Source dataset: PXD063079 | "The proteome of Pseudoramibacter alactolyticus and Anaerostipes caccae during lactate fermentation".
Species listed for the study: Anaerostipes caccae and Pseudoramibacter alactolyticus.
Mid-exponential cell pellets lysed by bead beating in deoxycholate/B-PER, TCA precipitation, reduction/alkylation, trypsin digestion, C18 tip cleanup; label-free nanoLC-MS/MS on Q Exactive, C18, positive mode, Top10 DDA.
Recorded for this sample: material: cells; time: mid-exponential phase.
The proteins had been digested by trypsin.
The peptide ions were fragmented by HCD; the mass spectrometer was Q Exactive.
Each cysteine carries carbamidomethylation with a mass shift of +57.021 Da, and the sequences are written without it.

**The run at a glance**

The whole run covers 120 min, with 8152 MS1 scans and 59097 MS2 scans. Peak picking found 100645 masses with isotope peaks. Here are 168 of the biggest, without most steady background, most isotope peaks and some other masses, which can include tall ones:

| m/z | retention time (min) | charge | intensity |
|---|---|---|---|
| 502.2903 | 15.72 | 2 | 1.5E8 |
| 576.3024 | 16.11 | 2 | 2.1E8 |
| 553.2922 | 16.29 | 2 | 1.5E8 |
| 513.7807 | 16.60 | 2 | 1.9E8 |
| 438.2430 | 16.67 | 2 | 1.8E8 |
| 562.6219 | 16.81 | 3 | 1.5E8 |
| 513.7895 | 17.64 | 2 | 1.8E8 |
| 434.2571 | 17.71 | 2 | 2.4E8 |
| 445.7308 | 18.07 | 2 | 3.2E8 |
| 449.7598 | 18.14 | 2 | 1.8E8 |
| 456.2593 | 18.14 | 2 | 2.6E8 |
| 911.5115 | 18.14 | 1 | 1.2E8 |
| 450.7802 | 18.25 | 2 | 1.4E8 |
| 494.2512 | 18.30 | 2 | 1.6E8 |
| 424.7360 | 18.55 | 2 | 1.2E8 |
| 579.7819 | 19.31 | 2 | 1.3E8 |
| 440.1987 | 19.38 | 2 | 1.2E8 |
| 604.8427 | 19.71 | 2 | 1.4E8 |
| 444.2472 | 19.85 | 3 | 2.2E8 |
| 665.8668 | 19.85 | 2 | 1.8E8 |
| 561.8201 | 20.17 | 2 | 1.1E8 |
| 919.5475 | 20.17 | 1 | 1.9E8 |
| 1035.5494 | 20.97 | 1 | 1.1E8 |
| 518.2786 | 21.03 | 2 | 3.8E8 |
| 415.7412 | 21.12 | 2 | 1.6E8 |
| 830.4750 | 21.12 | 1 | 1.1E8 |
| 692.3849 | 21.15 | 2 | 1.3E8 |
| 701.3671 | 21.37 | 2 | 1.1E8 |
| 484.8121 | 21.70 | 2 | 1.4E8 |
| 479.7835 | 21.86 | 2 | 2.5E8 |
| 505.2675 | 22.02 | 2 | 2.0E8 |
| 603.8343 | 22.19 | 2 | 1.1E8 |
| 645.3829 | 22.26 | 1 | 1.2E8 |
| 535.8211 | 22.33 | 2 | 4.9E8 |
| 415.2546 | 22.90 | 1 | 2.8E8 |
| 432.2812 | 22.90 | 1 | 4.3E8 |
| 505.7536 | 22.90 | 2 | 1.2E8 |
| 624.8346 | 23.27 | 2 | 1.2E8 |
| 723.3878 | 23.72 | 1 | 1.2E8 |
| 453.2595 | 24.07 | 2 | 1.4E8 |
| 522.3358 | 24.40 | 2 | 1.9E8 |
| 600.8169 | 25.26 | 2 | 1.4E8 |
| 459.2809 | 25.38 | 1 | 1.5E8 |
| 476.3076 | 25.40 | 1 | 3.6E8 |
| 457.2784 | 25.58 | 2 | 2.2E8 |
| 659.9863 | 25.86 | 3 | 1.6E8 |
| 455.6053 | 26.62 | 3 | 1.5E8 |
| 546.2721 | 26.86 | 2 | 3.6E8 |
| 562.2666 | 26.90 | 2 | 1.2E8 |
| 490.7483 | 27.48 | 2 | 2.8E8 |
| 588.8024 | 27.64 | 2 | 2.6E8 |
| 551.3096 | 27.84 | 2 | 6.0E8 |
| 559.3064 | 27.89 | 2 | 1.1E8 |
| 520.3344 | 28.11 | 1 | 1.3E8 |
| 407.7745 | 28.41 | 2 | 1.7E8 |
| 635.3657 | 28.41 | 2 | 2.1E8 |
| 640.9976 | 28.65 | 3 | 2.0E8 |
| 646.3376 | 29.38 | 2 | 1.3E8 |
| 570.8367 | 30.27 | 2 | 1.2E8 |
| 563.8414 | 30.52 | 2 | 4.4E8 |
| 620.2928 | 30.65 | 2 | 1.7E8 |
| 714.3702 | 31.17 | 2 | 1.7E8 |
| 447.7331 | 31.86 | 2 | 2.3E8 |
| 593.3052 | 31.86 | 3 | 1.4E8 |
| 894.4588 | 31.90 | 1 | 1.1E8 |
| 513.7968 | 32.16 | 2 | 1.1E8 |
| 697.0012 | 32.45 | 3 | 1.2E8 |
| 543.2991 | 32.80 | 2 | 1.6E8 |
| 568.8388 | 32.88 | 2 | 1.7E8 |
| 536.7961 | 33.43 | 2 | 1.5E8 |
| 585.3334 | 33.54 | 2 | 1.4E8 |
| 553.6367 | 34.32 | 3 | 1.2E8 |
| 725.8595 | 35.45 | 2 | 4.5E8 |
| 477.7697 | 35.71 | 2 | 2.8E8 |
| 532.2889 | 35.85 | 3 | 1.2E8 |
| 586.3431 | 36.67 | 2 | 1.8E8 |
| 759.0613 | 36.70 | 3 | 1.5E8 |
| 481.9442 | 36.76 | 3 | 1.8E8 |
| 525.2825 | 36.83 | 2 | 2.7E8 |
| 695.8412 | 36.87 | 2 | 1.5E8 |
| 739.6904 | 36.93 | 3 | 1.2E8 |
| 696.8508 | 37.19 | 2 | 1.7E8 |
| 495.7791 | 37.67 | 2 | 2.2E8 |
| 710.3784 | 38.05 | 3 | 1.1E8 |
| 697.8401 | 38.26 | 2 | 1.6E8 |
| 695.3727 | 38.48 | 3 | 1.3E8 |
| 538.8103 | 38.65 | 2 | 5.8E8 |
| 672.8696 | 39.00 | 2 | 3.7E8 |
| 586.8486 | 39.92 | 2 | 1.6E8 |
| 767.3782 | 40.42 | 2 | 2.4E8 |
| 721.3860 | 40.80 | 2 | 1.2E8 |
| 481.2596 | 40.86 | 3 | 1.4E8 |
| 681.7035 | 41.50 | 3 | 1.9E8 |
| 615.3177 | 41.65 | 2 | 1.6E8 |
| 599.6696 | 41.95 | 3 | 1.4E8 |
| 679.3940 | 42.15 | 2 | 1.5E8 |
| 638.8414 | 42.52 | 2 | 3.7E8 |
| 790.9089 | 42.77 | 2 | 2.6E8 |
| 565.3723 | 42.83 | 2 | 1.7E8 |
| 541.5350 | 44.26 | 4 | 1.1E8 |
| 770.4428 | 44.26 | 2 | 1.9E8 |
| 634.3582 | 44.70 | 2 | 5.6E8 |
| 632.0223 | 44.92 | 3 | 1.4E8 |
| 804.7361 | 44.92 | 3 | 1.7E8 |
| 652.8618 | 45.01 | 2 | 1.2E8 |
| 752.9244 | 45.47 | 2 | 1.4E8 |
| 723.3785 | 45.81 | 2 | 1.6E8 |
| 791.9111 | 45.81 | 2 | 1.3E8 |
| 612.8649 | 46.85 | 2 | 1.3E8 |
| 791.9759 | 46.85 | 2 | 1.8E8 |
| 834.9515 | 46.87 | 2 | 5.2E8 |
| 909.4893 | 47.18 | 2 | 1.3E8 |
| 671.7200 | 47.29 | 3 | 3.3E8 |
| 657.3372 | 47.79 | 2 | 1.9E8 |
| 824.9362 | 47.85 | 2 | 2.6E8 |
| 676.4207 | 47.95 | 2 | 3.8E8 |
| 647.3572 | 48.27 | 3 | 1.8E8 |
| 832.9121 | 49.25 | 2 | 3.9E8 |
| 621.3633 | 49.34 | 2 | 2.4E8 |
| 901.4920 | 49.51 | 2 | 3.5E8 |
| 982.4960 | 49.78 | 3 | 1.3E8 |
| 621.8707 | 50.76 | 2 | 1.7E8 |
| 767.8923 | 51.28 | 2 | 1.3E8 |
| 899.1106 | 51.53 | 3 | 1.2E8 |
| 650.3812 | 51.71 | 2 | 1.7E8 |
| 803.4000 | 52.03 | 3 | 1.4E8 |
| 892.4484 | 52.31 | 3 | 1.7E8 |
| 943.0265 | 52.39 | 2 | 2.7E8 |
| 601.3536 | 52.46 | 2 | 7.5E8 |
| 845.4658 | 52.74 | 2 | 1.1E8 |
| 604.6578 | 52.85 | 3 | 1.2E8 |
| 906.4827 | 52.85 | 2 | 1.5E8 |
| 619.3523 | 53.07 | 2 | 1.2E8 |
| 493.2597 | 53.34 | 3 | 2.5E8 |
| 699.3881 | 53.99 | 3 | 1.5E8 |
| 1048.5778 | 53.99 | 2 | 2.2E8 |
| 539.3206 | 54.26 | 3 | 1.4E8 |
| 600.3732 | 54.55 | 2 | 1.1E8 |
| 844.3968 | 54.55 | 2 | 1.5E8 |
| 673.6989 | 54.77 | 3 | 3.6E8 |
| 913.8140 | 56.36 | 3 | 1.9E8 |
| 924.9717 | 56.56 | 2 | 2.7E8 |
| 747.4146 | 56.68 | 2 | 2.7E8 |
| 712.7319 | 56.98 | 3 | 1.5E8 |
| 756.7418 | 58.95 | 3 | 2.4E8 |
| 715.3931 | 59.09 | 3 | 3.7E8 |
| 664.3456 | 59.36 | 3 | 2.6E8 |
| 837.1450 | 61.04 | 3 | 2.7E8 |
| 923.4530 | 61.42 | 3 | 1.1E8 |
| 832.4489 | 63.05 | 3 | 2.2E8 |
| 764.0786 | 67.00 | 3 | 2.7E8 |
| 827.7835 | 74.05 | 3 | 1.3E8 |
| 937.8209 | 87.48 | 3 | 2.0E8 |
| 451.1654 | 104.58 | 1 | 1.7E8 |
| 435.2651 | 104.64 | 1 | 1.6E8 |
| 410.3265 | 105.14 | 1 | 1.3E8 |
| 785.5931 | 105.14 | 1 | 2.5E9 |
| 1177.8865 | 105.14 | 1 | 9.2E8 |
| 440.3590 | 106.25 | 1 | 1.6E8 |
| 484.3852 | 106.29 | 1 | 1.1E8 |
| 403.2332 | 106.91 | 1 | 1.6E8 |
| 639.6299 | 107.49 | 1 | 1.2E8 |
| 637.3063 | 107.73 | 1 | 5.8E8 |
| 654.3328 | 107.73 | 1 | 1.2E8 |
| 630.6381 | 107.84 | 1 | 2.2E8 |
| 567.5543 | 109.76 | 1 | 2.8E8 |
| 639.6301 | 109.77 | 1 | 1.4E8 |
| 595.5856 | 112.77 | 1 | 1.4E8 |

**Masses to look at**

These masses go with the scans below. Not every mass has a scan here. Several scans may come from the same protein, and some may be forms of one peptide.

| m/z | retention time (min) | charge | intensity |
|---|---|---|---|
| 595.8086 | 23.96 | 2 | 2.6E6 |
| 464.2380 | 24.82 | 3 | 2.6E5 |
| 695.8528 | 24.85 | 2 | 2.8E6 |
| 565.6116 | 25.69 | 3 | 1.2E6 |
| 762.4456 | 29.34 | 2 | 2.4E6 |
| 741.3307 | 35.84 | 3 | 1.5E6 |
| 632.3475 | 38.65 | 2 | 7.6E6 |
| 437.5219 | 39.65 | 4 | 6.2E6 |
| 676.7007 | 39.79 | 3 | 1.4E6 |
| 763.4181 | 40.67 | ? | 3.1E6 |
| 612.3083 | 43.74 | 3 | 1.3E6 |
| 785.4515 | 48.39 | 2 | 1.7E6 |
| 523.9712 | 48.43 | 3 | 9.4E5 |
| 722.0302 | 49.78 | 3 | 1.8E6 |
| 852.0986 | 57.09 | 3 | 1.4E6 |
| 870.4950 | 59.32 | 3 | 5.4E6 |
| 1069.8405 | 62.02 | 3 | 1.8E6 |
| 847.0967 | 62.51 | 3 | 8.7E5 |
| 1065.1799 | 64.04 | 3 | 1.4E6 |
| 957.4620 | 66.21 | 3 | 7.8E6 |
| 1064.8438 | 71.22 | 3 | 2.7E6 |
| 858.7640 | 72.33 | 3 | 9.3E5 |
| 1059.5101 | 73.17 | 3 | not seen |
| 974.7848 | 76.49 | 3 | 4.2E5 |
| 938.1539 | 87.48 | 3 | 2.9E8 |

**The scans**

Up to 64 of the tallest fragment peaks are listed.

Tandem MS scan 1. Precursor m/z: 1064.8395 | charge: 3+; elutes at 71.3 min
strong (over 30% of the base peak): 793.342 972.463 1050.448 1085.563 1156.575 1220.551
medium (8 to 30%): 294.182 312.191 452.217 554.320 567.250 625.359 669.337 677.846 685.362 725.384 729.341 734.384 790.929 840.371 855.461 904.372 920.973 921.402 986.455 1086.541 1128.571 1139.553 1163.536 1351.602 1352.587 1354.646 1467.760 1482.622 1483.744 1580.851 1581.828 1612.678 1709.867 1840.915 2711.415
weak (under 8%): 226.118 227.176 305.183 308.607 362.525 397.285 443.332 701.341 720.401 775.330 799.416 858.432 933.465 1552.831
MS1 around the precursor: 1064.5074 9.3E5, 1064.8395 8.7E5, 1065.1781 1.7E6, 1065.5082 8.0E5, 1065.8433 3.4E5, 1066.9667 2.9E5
Sequences that fit:
- LREGGCLADIAPTLIEMMGLEQPEDM(+15.99)TGK at M+1 0.99
Protein: 2,3-bisphosphoglycerate-independent phosphoglycerate mutase (gpmI, B0MGC9, Anaerostipes caccae)
Matched peaks: {"226.12": "QP internal", "227.18": "LI internal", "294.18": "PTL-H2O internal", "305.18": "y3", "312.19": "PTL internal", "452.22": "y4", "554.32": "PTLIE internal", "567.25": "y5", "669.34": "b13-NH3 2+", "677.85": "b13 2+", "685.36": "PTLIEM internal", "725.38": "b14-H2O 2+", "729.34": "y7-CH4SO", "734.38": "b14 2+", "775.33": "y7-H2O", "790.93": "b15 2+", "793.34": "y7", "855.46": "b16 2+", "904.37": "y8-NH3", "920.97": "b17 2+", "921.40": "y8", "972.46": "b9", "1050.45": "y9", "1139.55": "b11-NH3", "1156.58": "b11", "1163.54": "y10", "1220.55": "y11", "1351.60": "y12", "1467.76": "b14", "1482.62": "y13", "1580.85": "b15", "1709.87": "b16", "1840.92": "b17"}

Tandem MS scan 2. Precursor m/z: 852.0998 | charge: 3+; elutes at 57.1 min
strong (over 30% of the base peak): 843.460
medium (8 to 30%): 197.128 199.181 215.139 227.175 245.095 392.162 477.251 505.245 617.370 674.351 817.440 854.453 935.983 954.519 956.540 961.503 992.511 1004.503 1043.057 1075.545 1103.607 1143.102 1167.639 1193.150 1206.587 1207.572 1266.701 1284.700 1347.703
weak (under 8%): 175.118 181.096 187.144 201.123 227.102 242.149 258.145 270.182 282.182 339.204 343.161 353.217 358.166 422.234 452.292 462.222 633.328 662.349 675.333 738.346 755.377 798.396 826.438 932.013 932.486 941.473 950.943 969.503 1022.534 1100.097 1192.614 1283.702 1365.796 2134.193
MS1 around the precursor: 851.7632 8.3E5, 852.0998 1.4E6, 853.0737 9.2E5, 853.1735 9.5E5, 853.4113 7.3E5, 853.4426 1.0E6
Sequences that fit:
- FKETGVENVAMPM(+15.99)FIPESLLER at M+1 0.85
- FKETGVENVAMP(+15.99)MFIPESLLER at M+1 0.05
Protein: Proline--tRNA ligase (proS, B0MEL1, Anaerostipes caccae)
Matched peaks, assuming the first: {"175.12": "y1", "258.15": "TGV internal", "343.16": "VEN internal", "392.16": "PM(+15.99)F internal", "422.23": "y7 2+", "505.25": "PM(+15.99)FI internal", "617.37": "y5", "662.35": "b6", "674.35": "y11 2+", "826.44": "y7-NH3", "843.46": "y7", "956.54": "y8", "1004.50": "b9", "1075.55": "b10", "1103.61": "y9", "1206.59": "b11", "1283.70": "y11-CH4SO", "1284.70": "y11-CH4SO isotope", "1347.70": "y11"}

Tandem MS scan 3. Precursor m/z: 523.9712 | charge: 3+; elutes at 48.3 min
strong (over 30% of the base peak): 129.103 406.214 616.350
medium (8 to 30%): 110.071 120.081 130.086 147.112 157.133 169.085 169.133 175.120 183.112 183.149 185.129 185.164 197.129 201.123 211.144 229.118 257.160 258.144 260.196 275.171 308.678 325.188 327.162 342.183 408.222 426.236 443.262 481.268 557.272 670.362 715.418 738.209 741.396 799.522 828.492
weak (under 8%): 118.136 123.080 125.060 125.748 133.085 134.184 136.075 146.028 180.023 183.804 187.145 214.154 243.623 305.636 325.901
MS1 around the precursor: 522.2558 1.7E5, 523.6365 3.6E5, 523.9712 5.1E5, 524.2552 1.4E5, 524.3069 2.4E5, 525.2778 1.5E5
Sequences that fit:
- IAPVQTMIVPIMQK at M+1 0.99
Protein: Proline--tRNA ligase (proS, B0MEL1, Anaerostipes caccae)
Matched peaks: {"129.10": "y1-H2O", "130.09": "y1-NH3", "147.11": "y1", "157.13": "a2", "185.13": "b2", "257.16": "y2-H2O", "258.14": "y2-NH3", "275.17": "y2", "308.68": "y5 2+", "325.19": "PVQ internal", "342.18": "PIM internal", "406.21": "y3", "426.24": "PVQT internal", "557.27": "PVQTM internal", "616.35": "y5", "670.36": "PVQTMI internal", "715.42": "y6", "741.40": "b7", "828.49": "y7"}

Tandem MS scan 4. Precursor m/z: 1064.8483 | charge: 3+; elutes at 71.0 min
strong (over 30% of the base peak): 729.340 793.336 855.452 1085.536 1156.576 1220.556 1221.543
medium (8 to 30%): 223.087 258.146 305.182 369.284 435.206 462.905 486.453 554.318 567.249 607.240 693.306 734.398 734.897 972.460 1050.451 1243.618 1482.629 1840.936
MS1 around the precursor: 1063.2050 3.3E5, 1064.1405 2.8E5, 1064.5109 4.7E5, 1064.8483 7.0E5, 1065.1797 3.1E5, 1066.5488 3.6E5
Sequences that fit:
- LREGGCLADIAPTLIEMMGLEQPEDM(+15.99)TGK at M+1 0.85
- something unlisted 0.15
Protein: 2,3-bisphosphoglycerate-independent phosphoglycerate mutase (gpmI, B0MGC9, Anaerostipes caccae)
Matched peaks: {"305.18": "y3", "554.32": "PTLIE internal", "567.25": "y5", "729.34": "y7-CH4SO", "734.40": "b14 2+", "734.90": "b14 2+ isotope", "793.34": "y7", "855.45": "b16 2+", "972.46": "b9", "1050.45": "y9", "1085.54": "b10", "1156.58": "b11", "1220.56": "y11", "1482.63": "y13", "1840.94": "b17"}

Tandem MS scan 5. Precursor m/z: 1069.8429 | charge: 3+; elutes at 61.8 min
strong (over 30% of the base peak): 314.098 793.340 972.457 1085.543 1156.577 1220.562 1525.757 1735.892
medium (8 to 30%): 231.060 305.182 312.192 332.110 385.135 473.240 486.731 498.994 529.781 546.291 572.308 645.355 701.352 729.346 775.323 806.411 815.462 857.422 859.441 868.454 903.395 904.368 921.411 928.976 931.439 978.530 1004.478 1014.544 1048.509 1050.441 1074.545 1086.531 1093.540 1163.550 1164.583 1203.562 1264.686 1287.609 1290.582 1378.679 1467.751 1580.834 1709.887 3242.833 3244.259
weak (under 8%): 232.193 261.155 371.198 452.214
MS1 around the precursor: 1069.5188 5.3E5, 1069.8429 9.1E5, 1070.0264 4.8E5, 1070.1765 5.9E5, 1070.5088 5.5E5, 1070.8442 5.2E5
Sequences that fit:
- LREGGCLADIAPTLIEM(+15.99)MGLEQPEDM(+15.99)TGK 0.70
- LREGGCLADIAPTLIEMM(+15.99)GLEQPEDM(+15.99)TGK 0.30
Protein: 2,3-bisphosphoglycerate-independent phosphoglycerate mutase (gpmI, B0MGC9, Anaerostipes caccae)
Matched peaks, assuming the first: {"305.18": "y3", "312.19": "PTL internal", "452.21": "y4", "486.73": "b9 2+", "701.35": "PTLIEM(+15.99) internal", "775.32": "y7-H2O", "793.34": "y7", "857.42": "b8", "903.40": "y8-H2O", "904.37": "y8-NH3", "921.41": "y8", "928.98": "b17 2+", "972.46": "b9", "1048.51": "parent-CH4SO 3+", "1050.44": "y9", "1085.54": "b10", "1156.58": "b11", "1220.56": "y11", "1467.75": "b14", "1580.83": "b15", "1709.89": "b16"}
Apparently also in the isolation window: DDTAPIFDVADYGIVGDLNK (2+, m/z 1069.52): b2 231.06, y2 261.16, b3 332.11, y5 546.29, y6 645.36, y8 815.46, y9 978.53, y11 1164.58, y13 1378.68, y14 1525.76, y16 1735.89

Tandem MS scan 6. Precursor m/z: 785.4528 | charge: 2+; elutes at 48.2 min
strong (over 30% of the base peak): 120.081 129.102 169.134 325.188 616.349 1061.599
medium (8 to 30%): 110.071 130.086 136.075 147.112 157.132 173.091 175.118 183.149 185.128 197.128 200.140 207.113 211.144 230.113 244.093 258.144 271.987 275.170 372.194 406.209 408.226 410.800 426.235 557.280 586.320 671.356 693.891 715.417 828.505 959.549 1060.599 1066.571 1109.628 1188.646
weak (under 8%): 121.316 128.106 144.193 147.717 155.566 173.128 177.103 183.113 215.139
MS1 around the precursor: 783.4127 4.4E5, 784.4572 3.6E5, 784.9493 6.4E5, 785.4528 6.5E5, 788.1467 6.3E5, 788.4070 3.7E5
Sequences that fit:
- IAPVQTMIVPIMQK at M+1 0.99
Protein: Proline--tRNA ligase (proS, B0MEL1, Anaerostipes caccae)
Matched peaks: {"129.10": "y1-H2O", "130.09": "y1-NH3", "147.11": "y1", "157.13": "a2", "185.13": "b2", "258.14": "y2-NH3", "275.17": "y2", "325.19": "PVQ internal", "406.21": "y3", "426.24": "PVQT internal", "586.32": "y10-NH3 2+", "616.35": "y5", "715.42": "y6", "828.51": "y7", "959.55": "y8", "1060.60": "y9", "1061.60": "y9 isotope", "1188.65": "y10"}

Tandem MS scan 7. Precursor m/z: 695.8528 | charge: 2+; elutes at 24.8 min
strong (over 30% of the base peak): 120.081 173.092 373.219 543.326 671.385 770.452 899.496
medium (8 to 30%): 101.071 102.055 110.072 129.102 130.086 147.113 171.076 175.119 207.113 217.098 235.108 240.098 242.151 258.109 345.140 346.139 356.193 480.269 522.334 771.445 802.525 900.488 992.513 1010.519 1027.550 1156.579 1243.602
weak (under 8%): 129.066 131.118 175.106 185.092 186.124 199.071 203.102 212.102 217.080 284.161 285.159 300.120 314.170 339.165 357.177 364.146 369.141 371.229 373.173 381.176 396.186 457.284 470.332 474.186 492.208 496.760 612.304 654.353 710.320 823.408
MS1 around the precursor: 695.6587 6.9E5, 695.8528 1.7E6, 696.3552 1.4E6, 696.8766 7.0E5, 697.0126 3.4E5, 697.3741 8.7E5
Sequences that fit:
- FSEQEVQGIPTR 0.99
Protein: Proline--tRNA ligase (proS, B0MEL1, Anaerostipes caccae)
Matched peaks: {"101.07": "Q immonium", "102.06": "E immonium", "120.08": "F immonium", "175.12": "y1", "199.07": "SE-H2O internal", "207.11": "a2", "217.08": "SE internal", "217.10": "b2-H2O", "235.11": "b2", "240.10": "EQ-H2O internal", "258.11": "EQ internal", "339.17": "QEV-H2O internal", "345.14": "SEQ internal", "346.14": "b3-H2O", "356.19": "y3-NH3", "357.18": "QEV internal", "373.22": "y3", "474.19": "SEQE internal", "492.21": "b4", "543.33": "y5", "654.35": "y6-NH3", "671.39": "y6", "770.45": "y7", "899.50": "y8", "1010.52": "y9-NH3", "1027.55": "y9"}

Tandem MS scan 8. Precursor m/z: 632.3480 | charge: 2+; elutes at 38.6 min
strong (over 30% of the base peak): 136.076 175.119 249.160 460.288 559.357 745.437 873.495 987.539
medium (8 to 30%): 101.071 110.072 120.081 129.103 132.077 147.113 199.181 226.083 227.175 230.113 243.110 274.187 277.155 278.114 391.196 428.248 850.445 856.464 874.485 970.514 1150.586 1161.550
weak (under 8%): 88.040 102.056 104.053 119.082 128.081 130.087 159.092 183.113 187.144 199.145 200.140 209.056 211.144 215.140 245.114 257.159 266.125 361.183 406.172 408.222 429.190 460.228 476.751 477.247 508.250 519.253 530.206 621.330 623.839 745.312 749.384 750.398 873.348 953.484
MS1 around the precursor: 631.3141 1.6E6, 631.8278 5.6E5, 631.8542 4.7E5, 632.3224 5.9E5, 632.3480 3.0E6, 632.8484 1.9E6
Sequences that fit:
- LYNQWVSVVR 0.99
Protein: Proline--tRNA ligase (proS, B0MEL1, Anaerostipes caccae)
Matched peaks: {"101.07": "Q immonium", "136.08": "Y immonium", "159.09": "W immonium", "175.12": "y1", "199.15": "VV internal", "243.11": "NQ internal", "249.16": "a2", "257.16": "y2-NH3", "274.19": "y2", "277.16": "b2", "278.11": "YN internal", "391.20": "b3", "406.17": "YNQ internal", "428.25": "y7-H2O 2+", "429.19": "NQW internal", "460.29": "y4", "519.25": "b4", "559.36": "y5", "623.84": "parent-NH3 2+", "745.44": "y6", "856.46": "y7-NH3", "873.50": "y7", "970.51": "y8-NH3", "987.54": "y8"}

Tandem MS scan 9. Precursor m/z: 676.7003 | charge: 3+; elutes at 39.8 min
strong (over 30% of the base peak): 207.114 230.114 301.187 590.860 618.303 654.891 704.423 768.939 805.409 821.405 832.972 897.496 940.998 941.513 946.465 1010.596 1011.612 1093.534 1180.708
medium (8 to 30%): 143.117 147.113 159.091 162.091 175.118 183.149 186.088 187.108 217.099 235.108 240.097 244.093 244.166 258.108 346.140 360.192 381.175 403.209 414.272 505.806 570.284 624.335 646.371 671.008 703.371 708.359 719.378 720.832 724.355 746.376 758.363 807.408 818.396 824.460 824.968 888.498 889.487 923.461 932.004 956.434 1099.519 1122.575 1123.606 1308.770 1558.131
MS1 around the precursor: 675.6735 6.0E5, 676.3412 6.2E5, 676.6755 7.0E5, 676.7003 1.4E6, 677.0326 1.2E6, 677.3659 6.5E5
Against scan 7, this peptide measures about 637.39 Da heavier. The peaks in common include scan 7's b2. Shifted by that mass: that scan's y3 to 1010.60 (y9 here), y5 to 1180.71 (y11 here), y6 to 1308.77 (y12 here).
Sequences that fit:
- FSEQEVQGIPTRIEIGPK 0.99
Protein: Proline--tRNA ligase (proS, B0MEL1, Anaerostipes caccae)
Matched peaks: {"147.11": "y1", "186.09": "QG internal", "207.11": "a2", "217.10": "b2-H2O", "230.11": "EQ-CO internal", "235.11": "b2", "240.10": "EQ-H2O internal", "244.17": "y2", "258.11": "EQ internal", "301.19": "y3", "346.14": "b3-H2O", "414.27": "y4", "505.81": "y9 2+", "590.86": "y11 2+", "646.37": "y12-NH3 2+", "654.89": "y12 2+", "704.42": "y13 2+", "768.94": "y14 2+", "824.46": "y15-NH3 2+", "824.97": "y15-NH3 2+ isotope", "832.97": "y15 2+", "888.50": "y16-H2O 2+", "897.50": "y16 2+", "932.00": "y17-H2O 2+", "941.00": "y17 2+", "1010.60": "y9", "1180.71": "y11", "1308.77": "y12"}

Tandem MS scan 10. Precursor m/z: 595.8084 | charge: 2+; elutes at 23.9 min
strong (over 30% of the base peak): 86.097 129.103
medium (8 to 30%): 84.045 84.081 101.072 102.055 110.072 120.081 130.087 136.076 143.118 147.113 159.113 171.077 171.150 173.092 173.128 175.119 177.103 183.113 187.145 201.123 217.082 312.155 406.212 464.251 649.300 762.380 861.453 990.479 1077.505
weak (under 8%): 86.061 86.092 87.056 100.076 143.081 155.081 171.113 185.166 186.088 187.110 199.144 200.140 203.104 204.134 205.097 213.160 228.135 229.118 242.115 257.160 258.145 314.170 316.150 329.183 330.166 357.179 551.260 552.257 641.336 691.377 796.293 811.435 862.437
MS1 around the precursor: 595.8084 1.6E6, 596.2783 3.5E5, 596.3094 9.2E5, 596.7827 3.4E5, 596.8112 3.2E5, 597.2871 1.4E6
Sequences that fit:
- LSEVLDQMQK 0.99
Protein: Proline--tRNA ligase (proS, B0MEL1, Anaerostipes caccae)
Matched peaks: {"84.05": "E-H2O immonium", "84.08": "K-NH3 immonium", "86.10": "L/I immonium", "101.07": "Q immonium", "102.06": "E immonium", "129.10": "y1-H2O", "130.09": "y1-NH3", "147.11": "y1", "173.13": "a2", "183.11": "b2-H2O", "185.17": "VL-CO internal", "201.12": "b2", "213.16": "VL internal", "217.08": "SE internal", "229.12": "EV internal", "257.16": "y2-H2O", "258.15": "y2-NH3", "312.16": "b3-H2O", "316.15": "y5-H2O 2+", "330.17": "b3", "357.18": "LDQ internal", "406.21": "y3", "649.30": "y5", "762.38": "y6", "861.45": "y7"}

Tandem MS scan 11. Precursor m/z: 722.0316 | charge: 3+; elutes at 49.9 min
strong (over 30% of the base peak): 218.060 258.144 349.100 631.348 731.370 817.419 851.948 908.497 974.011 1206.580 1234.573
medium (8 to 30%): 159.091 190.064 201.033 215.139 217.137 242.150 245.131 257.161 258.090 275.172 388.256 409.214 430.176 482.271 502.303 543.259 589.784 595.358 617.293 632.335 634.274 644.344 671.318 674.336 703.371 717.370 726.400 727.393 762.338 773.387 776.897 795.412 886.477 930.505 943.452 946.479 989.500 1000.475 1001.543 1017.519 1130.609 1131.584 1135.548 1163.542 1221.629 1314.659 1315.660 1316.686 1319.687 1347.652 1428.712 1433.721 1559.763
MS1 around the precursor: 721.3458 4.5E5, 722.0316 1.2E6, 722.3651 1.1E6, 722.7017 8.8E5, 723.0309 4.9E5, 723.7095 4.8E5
Sequences that fit:
- GCMILRPN(+0.98)GYAIWENIQK 0.98
Protein: Proline--tRNA ligase (proS, B0MEL1, Anaerostipes caccae)
Matched peaks: {"159.09": "W immonium", "190.06": "a2", "217.14": "MI-CO internal", "218.06": "b2", "242.15": "IQ internal", "245.13": "MI internal", "257.16": "y2-H2O", "258.14": "y2-NH3", "275.17": "y2", "349.10": "b3", "388.26": "y3", "409.21": "y6 2+", "430.18": "WEN internal", "482.27": "LRPN(+0.98) internal", "502.30": "y4", "543.26": "IWEN internal", "617.29": "PN(+0.98)GYAI internal", "631.35": "y5", "674.34": "b12 2+", "703.37": "a6", "731.37": "b6", "795.41": "y13 2+", "817.42": "y6", "851.95": "y14 2+", "908.50": "y15 2+", "930.51": "y7", "943.45": "b8", "974.01": "y16 2+", "1000.48": "b9", "1001.54": "y8", "1135.55": "a10", "1163.54": "b10", "1206.58": "a11", "1221.63": "y10", "1234.57": "b11", "1347.65": "b12", "1433.72": "y12"}

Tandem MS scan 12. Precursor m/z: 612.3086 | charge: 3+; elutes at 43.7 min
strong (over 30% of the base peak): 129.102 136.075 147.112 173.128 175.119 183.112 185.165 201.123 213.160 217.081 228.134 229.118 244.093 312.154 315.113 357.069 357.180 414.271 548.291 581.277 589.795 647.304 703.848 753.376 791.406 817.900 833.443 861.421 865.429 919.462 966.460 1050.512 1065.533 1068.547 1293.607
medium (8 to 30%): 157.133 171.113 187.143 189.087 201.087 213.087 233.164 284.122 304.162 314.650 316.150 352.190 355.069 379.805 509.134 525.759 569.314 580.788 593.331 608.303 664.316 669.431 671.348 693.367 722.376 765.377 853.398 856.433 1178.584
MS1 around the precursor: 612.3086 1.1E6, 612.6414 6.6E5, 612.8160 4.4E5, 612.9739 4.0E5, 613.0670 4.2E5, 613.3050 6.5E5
Relative to scan 10, the neutral mass is about 644.30 Da heavier. The peaks in common include scan 10's b2. Moved by the same mass: that scan's y1 to 791.41 (y6 here), y3 to 1050.51 (y8 here), y5 to 1293.61 (y10 here).
Sequences that fit:
- LSEVLDQMQKDMLER 0.99
Protein: Proline--tRNA ligase (proS, B0MEL1, Anaerostipes caccae)
Matched peaks: {"173.13": "a2", "175.12": "y1", "183.11": "b2-H2O", "185.17": "VL-CO internal", "189.09": "SE-CO internal", "201.12": "b2", "213.16": "VL internal", "217.08": "SE internal", "229.12": "EV internal", "244.09": "DQ internal", "304.16": "y2", "312.15": "b3-H2O", "316.15": "SEV internal", "357.18": "LDQ internal", "525.76": "y8 2+", "548.29": "y4", "580.79": "y9-H2O 2+", "581.28": "y9-NH3 2+", "589.80": "y9 2+", "647.30": "y10 2+", "703.85": "y11 2+", "753.38": "y12 2+", "791.41": "y6", "817.90": "y13 2+", "861.42": "y14 2+", "919.46": "y7", "1050.51": "y8", "1178.58": "y9", "1293.61": "y10"}

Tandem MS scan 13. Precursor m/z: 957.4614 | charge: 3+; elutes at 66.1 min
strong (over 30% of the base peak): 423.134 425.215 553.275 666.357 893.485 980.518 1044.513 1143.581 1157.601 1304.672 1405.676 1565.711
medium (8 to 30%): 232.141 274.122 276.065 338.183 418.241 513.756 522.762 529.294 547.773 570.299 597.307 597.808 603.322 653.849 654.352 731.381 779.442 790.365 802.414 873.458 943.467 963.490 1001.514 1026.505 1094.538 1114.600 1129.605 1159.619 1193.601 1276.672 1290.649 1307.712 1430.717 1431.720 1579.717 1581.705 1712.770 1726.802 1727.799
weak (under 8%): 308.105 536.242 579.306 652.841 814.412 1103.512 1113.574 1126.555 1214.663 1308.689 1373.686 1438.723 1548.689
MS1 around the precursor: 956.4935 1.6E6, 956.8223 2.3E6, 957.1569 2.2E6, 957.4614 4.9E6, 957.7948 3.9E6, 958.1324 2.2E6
Sequences that fit:
- LCVRPTSETLFCDFYSNIIQSYR at M+1 0.99
Protein: Proline--tRNA ligase (proS, B0MEL1, Anaerostipes caccae)
Matched peaks: {"274.12": "b2", "276.07": "CD internal", "308.11": "FC internal", "338.18": "y2", "423.13": "FCD internal", "425.22": "y3", "513.76": "b9-H2O 2+", "522.76": "b9 2+", "529.29": "b4", "536.24": "y4-NH3", "553.28": "y4", "570.30": "b10-H2O 2+", "579.31": "b10 2+", "652.84": "b11 2+", "666.36": "y5", "779.44": "y6", "790.37": "b13 2+", "893.49": "y7", "943.47": "b8", "963.49": "y8-NH3", "980.52": "y8", "1026.51": "b9-H2O", "1044.51": "b9", "1126.56": "y9-NH3", "1129.61": "a10", "1143.58": "y9", "1157.60": "b10", "1276.67": "a11", "1290.65": "y10", "1304.67": "b11", "1405.68": "y11", "1548.69": "y12-NH3", "1565.71": "y12", "1579.72": "b13", "1712.77": "y13", "1726.80": "b14", "1727.80": "b14 isotope"}

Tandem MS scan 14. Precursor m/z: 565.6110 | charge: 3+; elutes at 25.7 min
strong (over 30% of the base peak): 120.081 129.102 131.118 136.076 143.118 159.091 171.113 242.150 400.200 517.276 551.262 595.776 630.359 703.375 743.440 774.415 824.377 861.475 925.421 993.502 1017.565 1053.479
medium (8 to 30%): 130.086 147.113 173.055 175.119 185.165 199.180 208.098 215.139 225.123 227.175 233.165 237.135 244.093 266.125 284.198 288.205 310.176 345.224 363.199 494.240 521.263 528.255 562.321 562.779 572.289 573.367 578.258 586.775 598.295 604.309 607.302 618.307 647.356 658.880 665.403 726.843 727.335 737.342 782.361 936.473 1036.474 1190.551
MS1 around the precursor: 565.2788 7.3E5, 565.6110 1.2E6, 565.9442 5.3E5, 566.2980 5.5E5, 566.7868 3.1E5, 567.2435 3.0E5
Sequences that fit:
- LQYVHQTSWGMSTR at M+1 0.99
Protein: Proline--tRNA ligase (proS, B0MEL1, Anaerostipes caccae)
Matched peaks: {"136.08": "Y immonium", "159.09": "W immonium", "175.12": "y1", "225.12": "b2-NH3", "242.15": "b2", "363.20": "y3", "400.20": "YVH internal", "494.24": "y4", "528.26": "QYVH internal", "551.26": "y5", "572.29": "b9 2+", "586.78": "y10-H2O 2+", "595.78": "y10 2+", "726.84": "y12 2+", "737.34": "y6", "782.36": "y13-NH3 2+", "824.38": "y7", "925.42": "y8", "1053.48": "y9", "1190.55": "y10"}

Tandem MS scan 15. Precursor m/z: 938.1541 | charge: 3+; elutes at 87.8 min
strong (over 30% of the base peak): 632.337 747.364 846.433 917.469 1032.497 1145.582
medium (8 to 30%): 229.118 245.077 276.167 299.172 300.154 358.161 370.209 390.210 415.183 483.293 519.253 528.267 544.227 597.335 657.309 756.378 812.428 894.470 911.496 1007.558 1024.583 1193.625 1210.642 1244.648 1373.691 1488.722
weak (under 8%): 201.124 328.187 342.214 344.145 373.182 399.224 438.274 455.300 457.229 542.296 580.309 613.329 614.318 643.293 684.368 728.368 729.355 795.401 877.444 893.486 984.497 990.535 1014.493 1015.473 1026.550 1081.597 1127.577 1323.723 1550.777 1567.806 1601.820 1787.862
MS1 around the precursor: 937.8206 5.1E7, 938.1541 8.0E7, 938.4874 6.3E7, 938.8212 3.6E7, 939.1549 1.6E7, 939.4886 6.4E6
Sequences that fit: unassigned

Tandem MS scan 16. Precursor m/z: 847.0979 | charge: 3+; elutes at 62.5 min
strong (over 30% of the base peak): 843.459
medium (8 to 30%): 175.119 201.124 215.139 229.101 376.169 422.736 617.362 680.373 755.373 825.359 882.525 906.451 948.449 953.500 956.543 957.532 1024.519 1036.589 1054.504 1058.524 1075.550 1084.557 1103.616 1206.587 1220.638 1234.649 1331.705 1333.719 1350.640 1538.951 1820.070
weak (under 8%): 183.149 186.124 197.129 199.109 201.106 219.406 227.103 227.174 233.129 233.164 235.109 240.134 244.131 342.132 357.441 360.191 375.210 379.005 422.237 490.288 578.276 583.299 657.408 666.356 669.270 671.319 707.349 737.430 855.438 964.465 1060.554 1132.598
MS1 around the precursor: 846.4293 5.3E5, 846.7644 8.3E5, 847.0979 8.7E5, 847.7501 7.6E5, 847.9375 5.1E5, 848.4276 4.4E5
Sequences that fit:
- FKETGVENVAMPMFIPESLLER at M+2 0.90
Protein: Proline--tRNA ligase (proS, B0MEL1, Anaerostipes caccae)
Matched peaks: {"175.12": "y1", "376.17": "PMF internal", "422.24": "y7 2+", "422.74": "y7 2+ isotope", "617.36": "y5", "666.36": "y11 2+", "843.46": "y7", "956.54": "y8", "1058.52": "b10-NH3", "1075.55": "b10", "1103.62": "y9", "1206.59": "b11", "1234.65": "y10", "1331.71": "y11"}

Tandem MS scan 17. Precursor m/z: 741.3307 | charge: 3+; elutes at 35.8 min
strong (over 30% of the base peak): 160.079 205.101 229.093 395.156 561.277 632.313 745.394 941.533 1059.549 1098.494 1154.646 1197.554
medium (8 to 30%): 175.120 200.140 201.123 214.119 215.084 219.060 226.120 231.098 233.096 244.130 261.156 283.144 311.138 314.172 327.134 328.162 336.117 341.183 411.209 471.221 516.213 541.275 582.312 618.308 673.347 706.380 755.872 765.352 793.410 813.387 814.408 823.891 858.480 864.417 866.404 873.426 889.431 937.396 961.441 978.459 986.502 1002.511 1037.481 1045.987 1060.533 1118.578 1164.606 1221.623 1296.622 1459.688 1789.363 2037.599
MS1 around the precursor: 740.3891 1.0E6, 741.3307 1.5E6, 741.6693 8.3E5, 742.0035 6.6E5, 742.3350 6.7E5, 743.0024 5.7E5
Sequences that fit:
- MTETNWYVVHTYSGYENK 0.90
Protein: Transcription termination/antitermination protein NusG (nusG, B0MHA9, Anaerostipes caccae)
Matched peaks: {"205.10": "a2", "215.08": "b2-H2O", "233.10": "b2", "244.13": "y2-NH3", "261.16": "y2", "961.44": "y8", "1037.48": "y17-NH3 2+", "1045.99": "y17 2+", "1098.49": "y9", "1197.55": "y10", "1296.62": "y11", "1459.69": "y12"}

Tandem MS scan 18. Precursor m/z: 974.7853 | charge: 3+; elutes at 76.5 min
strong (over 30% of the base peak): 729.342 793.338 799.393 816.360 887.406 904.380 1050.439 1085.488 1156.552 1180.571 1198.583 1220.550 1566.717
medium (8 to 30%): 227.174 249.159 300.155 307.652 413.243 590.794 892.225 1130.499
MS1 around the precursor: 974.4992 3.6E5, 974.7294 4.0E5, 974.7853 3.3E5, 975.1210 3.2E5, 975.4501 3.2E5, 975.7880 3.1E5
Sequences that fit:
- EGGCLADIAPTLIEMMGLEQPEDM(+15.99)TGK 0.90
Protein: 2,3-bisphosphoglycerate-independent phosphoglycerate mutase (gpmI, B0MGC9, Anaerostipes caccae)
Matched peaks: {"227.17": "LI internal", "300.16": "LAD internal", "413.24": "LADI internal", "729.34": "y7-CH4SO", "793.34": "y7", "816.36": "b8", "887.41": "b9", "904.38": "y8-NH3", "1050.44": "y9", "1085.49": "b11", "1156.55": "y11-CH4SO", "1180.57": "b12-H2O", "1198.58": "b12", "1220.55": "y11"}

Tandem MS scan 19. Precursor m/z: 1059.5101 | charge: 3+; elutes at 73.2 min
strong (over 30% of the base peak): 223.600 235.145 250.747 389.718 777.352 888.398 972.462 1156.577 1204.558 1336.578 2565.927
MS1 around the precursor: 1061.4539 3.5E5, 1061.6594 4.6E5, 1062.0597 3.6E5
Sequences that fit:
- LREGGCLADIAPTLIEMMGLEQPEDMTGK at M+1 0.55
- LREGGCLADIAPTLIEMMGLEQ(+0.98)PEDMTGK 0.05
- something unlisted 0.40
Protein: 2,3-bisphosphoglycerate-independent phosphoglycerate mutase (gpmI, B0MGC9, Anaerostipes caccae), if the peptide is right
Matched peaks, assuming the first: {"777.35": "y7", "972.46": "b9", "1156.58": "b11", "1204.56": "y11"}

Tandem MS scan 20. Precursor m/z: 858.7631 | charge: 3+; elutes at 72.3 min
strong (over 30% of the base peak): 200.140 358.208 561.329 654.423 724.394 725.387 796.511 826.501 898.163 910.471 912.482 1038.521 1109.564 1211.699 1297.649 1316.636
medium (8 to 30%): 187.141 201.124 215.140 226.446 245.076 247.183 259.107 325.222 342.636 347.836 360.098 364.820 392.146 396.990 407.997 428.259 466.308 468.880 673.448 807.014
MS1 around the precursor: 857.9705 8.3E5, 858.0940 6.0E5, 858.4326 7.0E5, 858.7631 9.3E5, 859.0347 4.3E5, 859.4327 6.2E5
Sequences that fit:
- KLVEAITAMDEDFAQWYTDVVK at M+2 0.90
Protein: Proline--tRNA ligase (proS, B0MEL1, Anaerostipes caccae)
Matched peaks: {"392.15": "EDF internal", "561.33": "y5", "654.42": "b6", "724.39": "y6", "826.50": "b8", "910.47": "y7", "1038.52": "y8", "1109.56": "y9", "1316.64": "b12"}

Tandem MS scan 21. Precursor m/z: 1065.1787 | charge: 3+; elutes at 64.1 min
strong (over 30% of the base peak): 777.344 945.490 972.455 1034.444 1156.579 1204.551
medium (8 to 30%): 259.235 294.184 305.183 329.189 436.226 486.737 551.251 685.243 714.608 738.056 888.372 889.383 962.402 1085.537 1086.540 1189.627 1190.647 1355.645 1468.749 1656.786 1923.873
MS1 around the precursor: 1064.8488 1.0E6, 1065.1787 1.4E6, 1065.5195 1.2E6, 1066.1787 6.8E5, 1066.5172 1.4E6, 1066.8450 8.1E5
Sequences that fit:
- LREGGCLADIAPTLIEM(+15.99)MGLEQPEDMTGK at M+2 0.45
- LREGGCLADIAPTLIEMM(+15.99)GLEQPEDMTGK at M+2 0.35
- LREGGCLADIAP(+15.99)TLIEMMGLEQPEDMTGK at M+2 0.05
Protein: 2,3-bisphosphoglycerate-independent phosphoglycerate mutase (gpmI, B0MGC9, Anaerostipes caccae)
Matched peaks, assuming the first: {"305.18": "y3", "436.23": "y4", "486.74": "b9 2+", "551.25": "y5", "777.34": "y7", "888.37": "y8-NH3", "972.46": "b9", "1034.44": "y9", "1085.54": "b10", "1086.54": "b10 isotope", "1156.58": "b11", "1204.55": "y11"}

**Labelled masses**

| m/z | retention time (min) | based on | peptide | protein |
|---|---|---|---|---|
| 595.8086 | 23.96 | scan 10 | LSEVLDQMQK | proS |
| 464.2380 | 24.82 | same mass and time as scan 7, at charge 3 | FSEQEVQGIPTR | proS |
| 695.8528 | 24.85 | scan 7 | FSEQEVQGIPTR | proS |
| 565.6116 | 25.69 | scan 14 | LQYVHQTSWGMSTR at M+1 | proS |
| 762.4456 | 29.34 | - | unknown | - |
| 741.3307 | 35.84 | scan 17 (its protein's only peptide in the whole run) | MTETNWYVVHTYSGYENK | nusG (rests on one peptide) |
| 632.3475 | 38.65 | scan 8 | LYNQWVSVVR | proS |
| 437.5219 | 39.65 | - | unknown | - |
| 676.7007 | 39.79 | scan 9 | FSEQEVQGIPTRIEIGPK | proS |
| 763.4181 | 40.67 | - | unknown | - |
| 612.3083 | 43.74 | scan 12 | LSEVLDQMQKDMLER | proS |
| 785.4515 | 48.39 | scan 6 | IAPVQTMIVPIMQK at M+1 | proS |
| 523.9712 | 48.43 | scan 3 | IAPVQTMIVPIMQK at M+1 | proS |
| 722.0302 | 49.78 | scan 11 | GCMILRPN(+0.98)GYAIWENIQK | proS |
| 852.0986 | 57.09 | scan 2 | FKETGVENVAMPM(+15.99)FIPESLLER at M+1 (site uncertain) | proS |
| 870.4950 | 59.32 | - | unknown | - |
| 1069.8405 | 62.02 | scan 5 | LREGGCLADIAPTLIEM(+15.99)MGLEQPEDM(+15.99)TGK (site uncertain) | gpmI |
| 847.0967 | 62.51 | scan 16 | FKETGVENVAMPMFIPESLLER at M+2 | proS |
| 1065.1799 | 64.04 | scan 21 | LREGGCLADIAPTLIEM(+15.99)MGLEQPEDMTGK at M+2 (site uncertain) | gpmI |
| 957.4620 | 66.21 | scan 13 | LCVRPTSETLFCDFYSNIIQSYR at M+1 | proS |
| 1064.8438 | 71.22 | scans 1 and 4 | LREGGCLADIAPTLIEMMGLEQPEDM(+15.99)TGK at M+1 | gpmI |
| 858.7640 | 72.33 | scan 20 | KLVEAITAMDEDFAQWYTDVVK at M+2 | proS |
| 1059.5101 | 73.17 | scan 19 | LREGGCLADIAPTLIEMMGLEQPEDMTGK at M+1 (uncertain) | gpmI, if the peptide is right |
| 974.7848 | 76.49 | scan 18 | EGGCLADIAPTLIEMMGLEQPEDM(+15.99)TGK | gpmI |
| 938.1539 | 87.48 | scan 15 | unknown | - |

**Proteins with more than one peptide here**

- Scans 1, 4, 5, 18 and 21: 2 peptides of 2,3-bisphosphoglycerate-independent phosphoglycerate mutase (gpmI, B0MGC9, Anaerostipes caccae). These scans cover residues 487-515 of its 520 residues. Scan 19 may belong here too.
- Scans 2, 3, 6, 7, 8, 9, 10, 11, 12, 13, 14, 16 and 20: 11 peptides of Proline--tRNA ligase (proS, B0MEL1, Anaerostipes caccae). These scans cover residues 6-27, 39-56, 62-83, 110-132, 137-146, 255-268, 289-302, 336-353 and 382-396 of its 478 residues.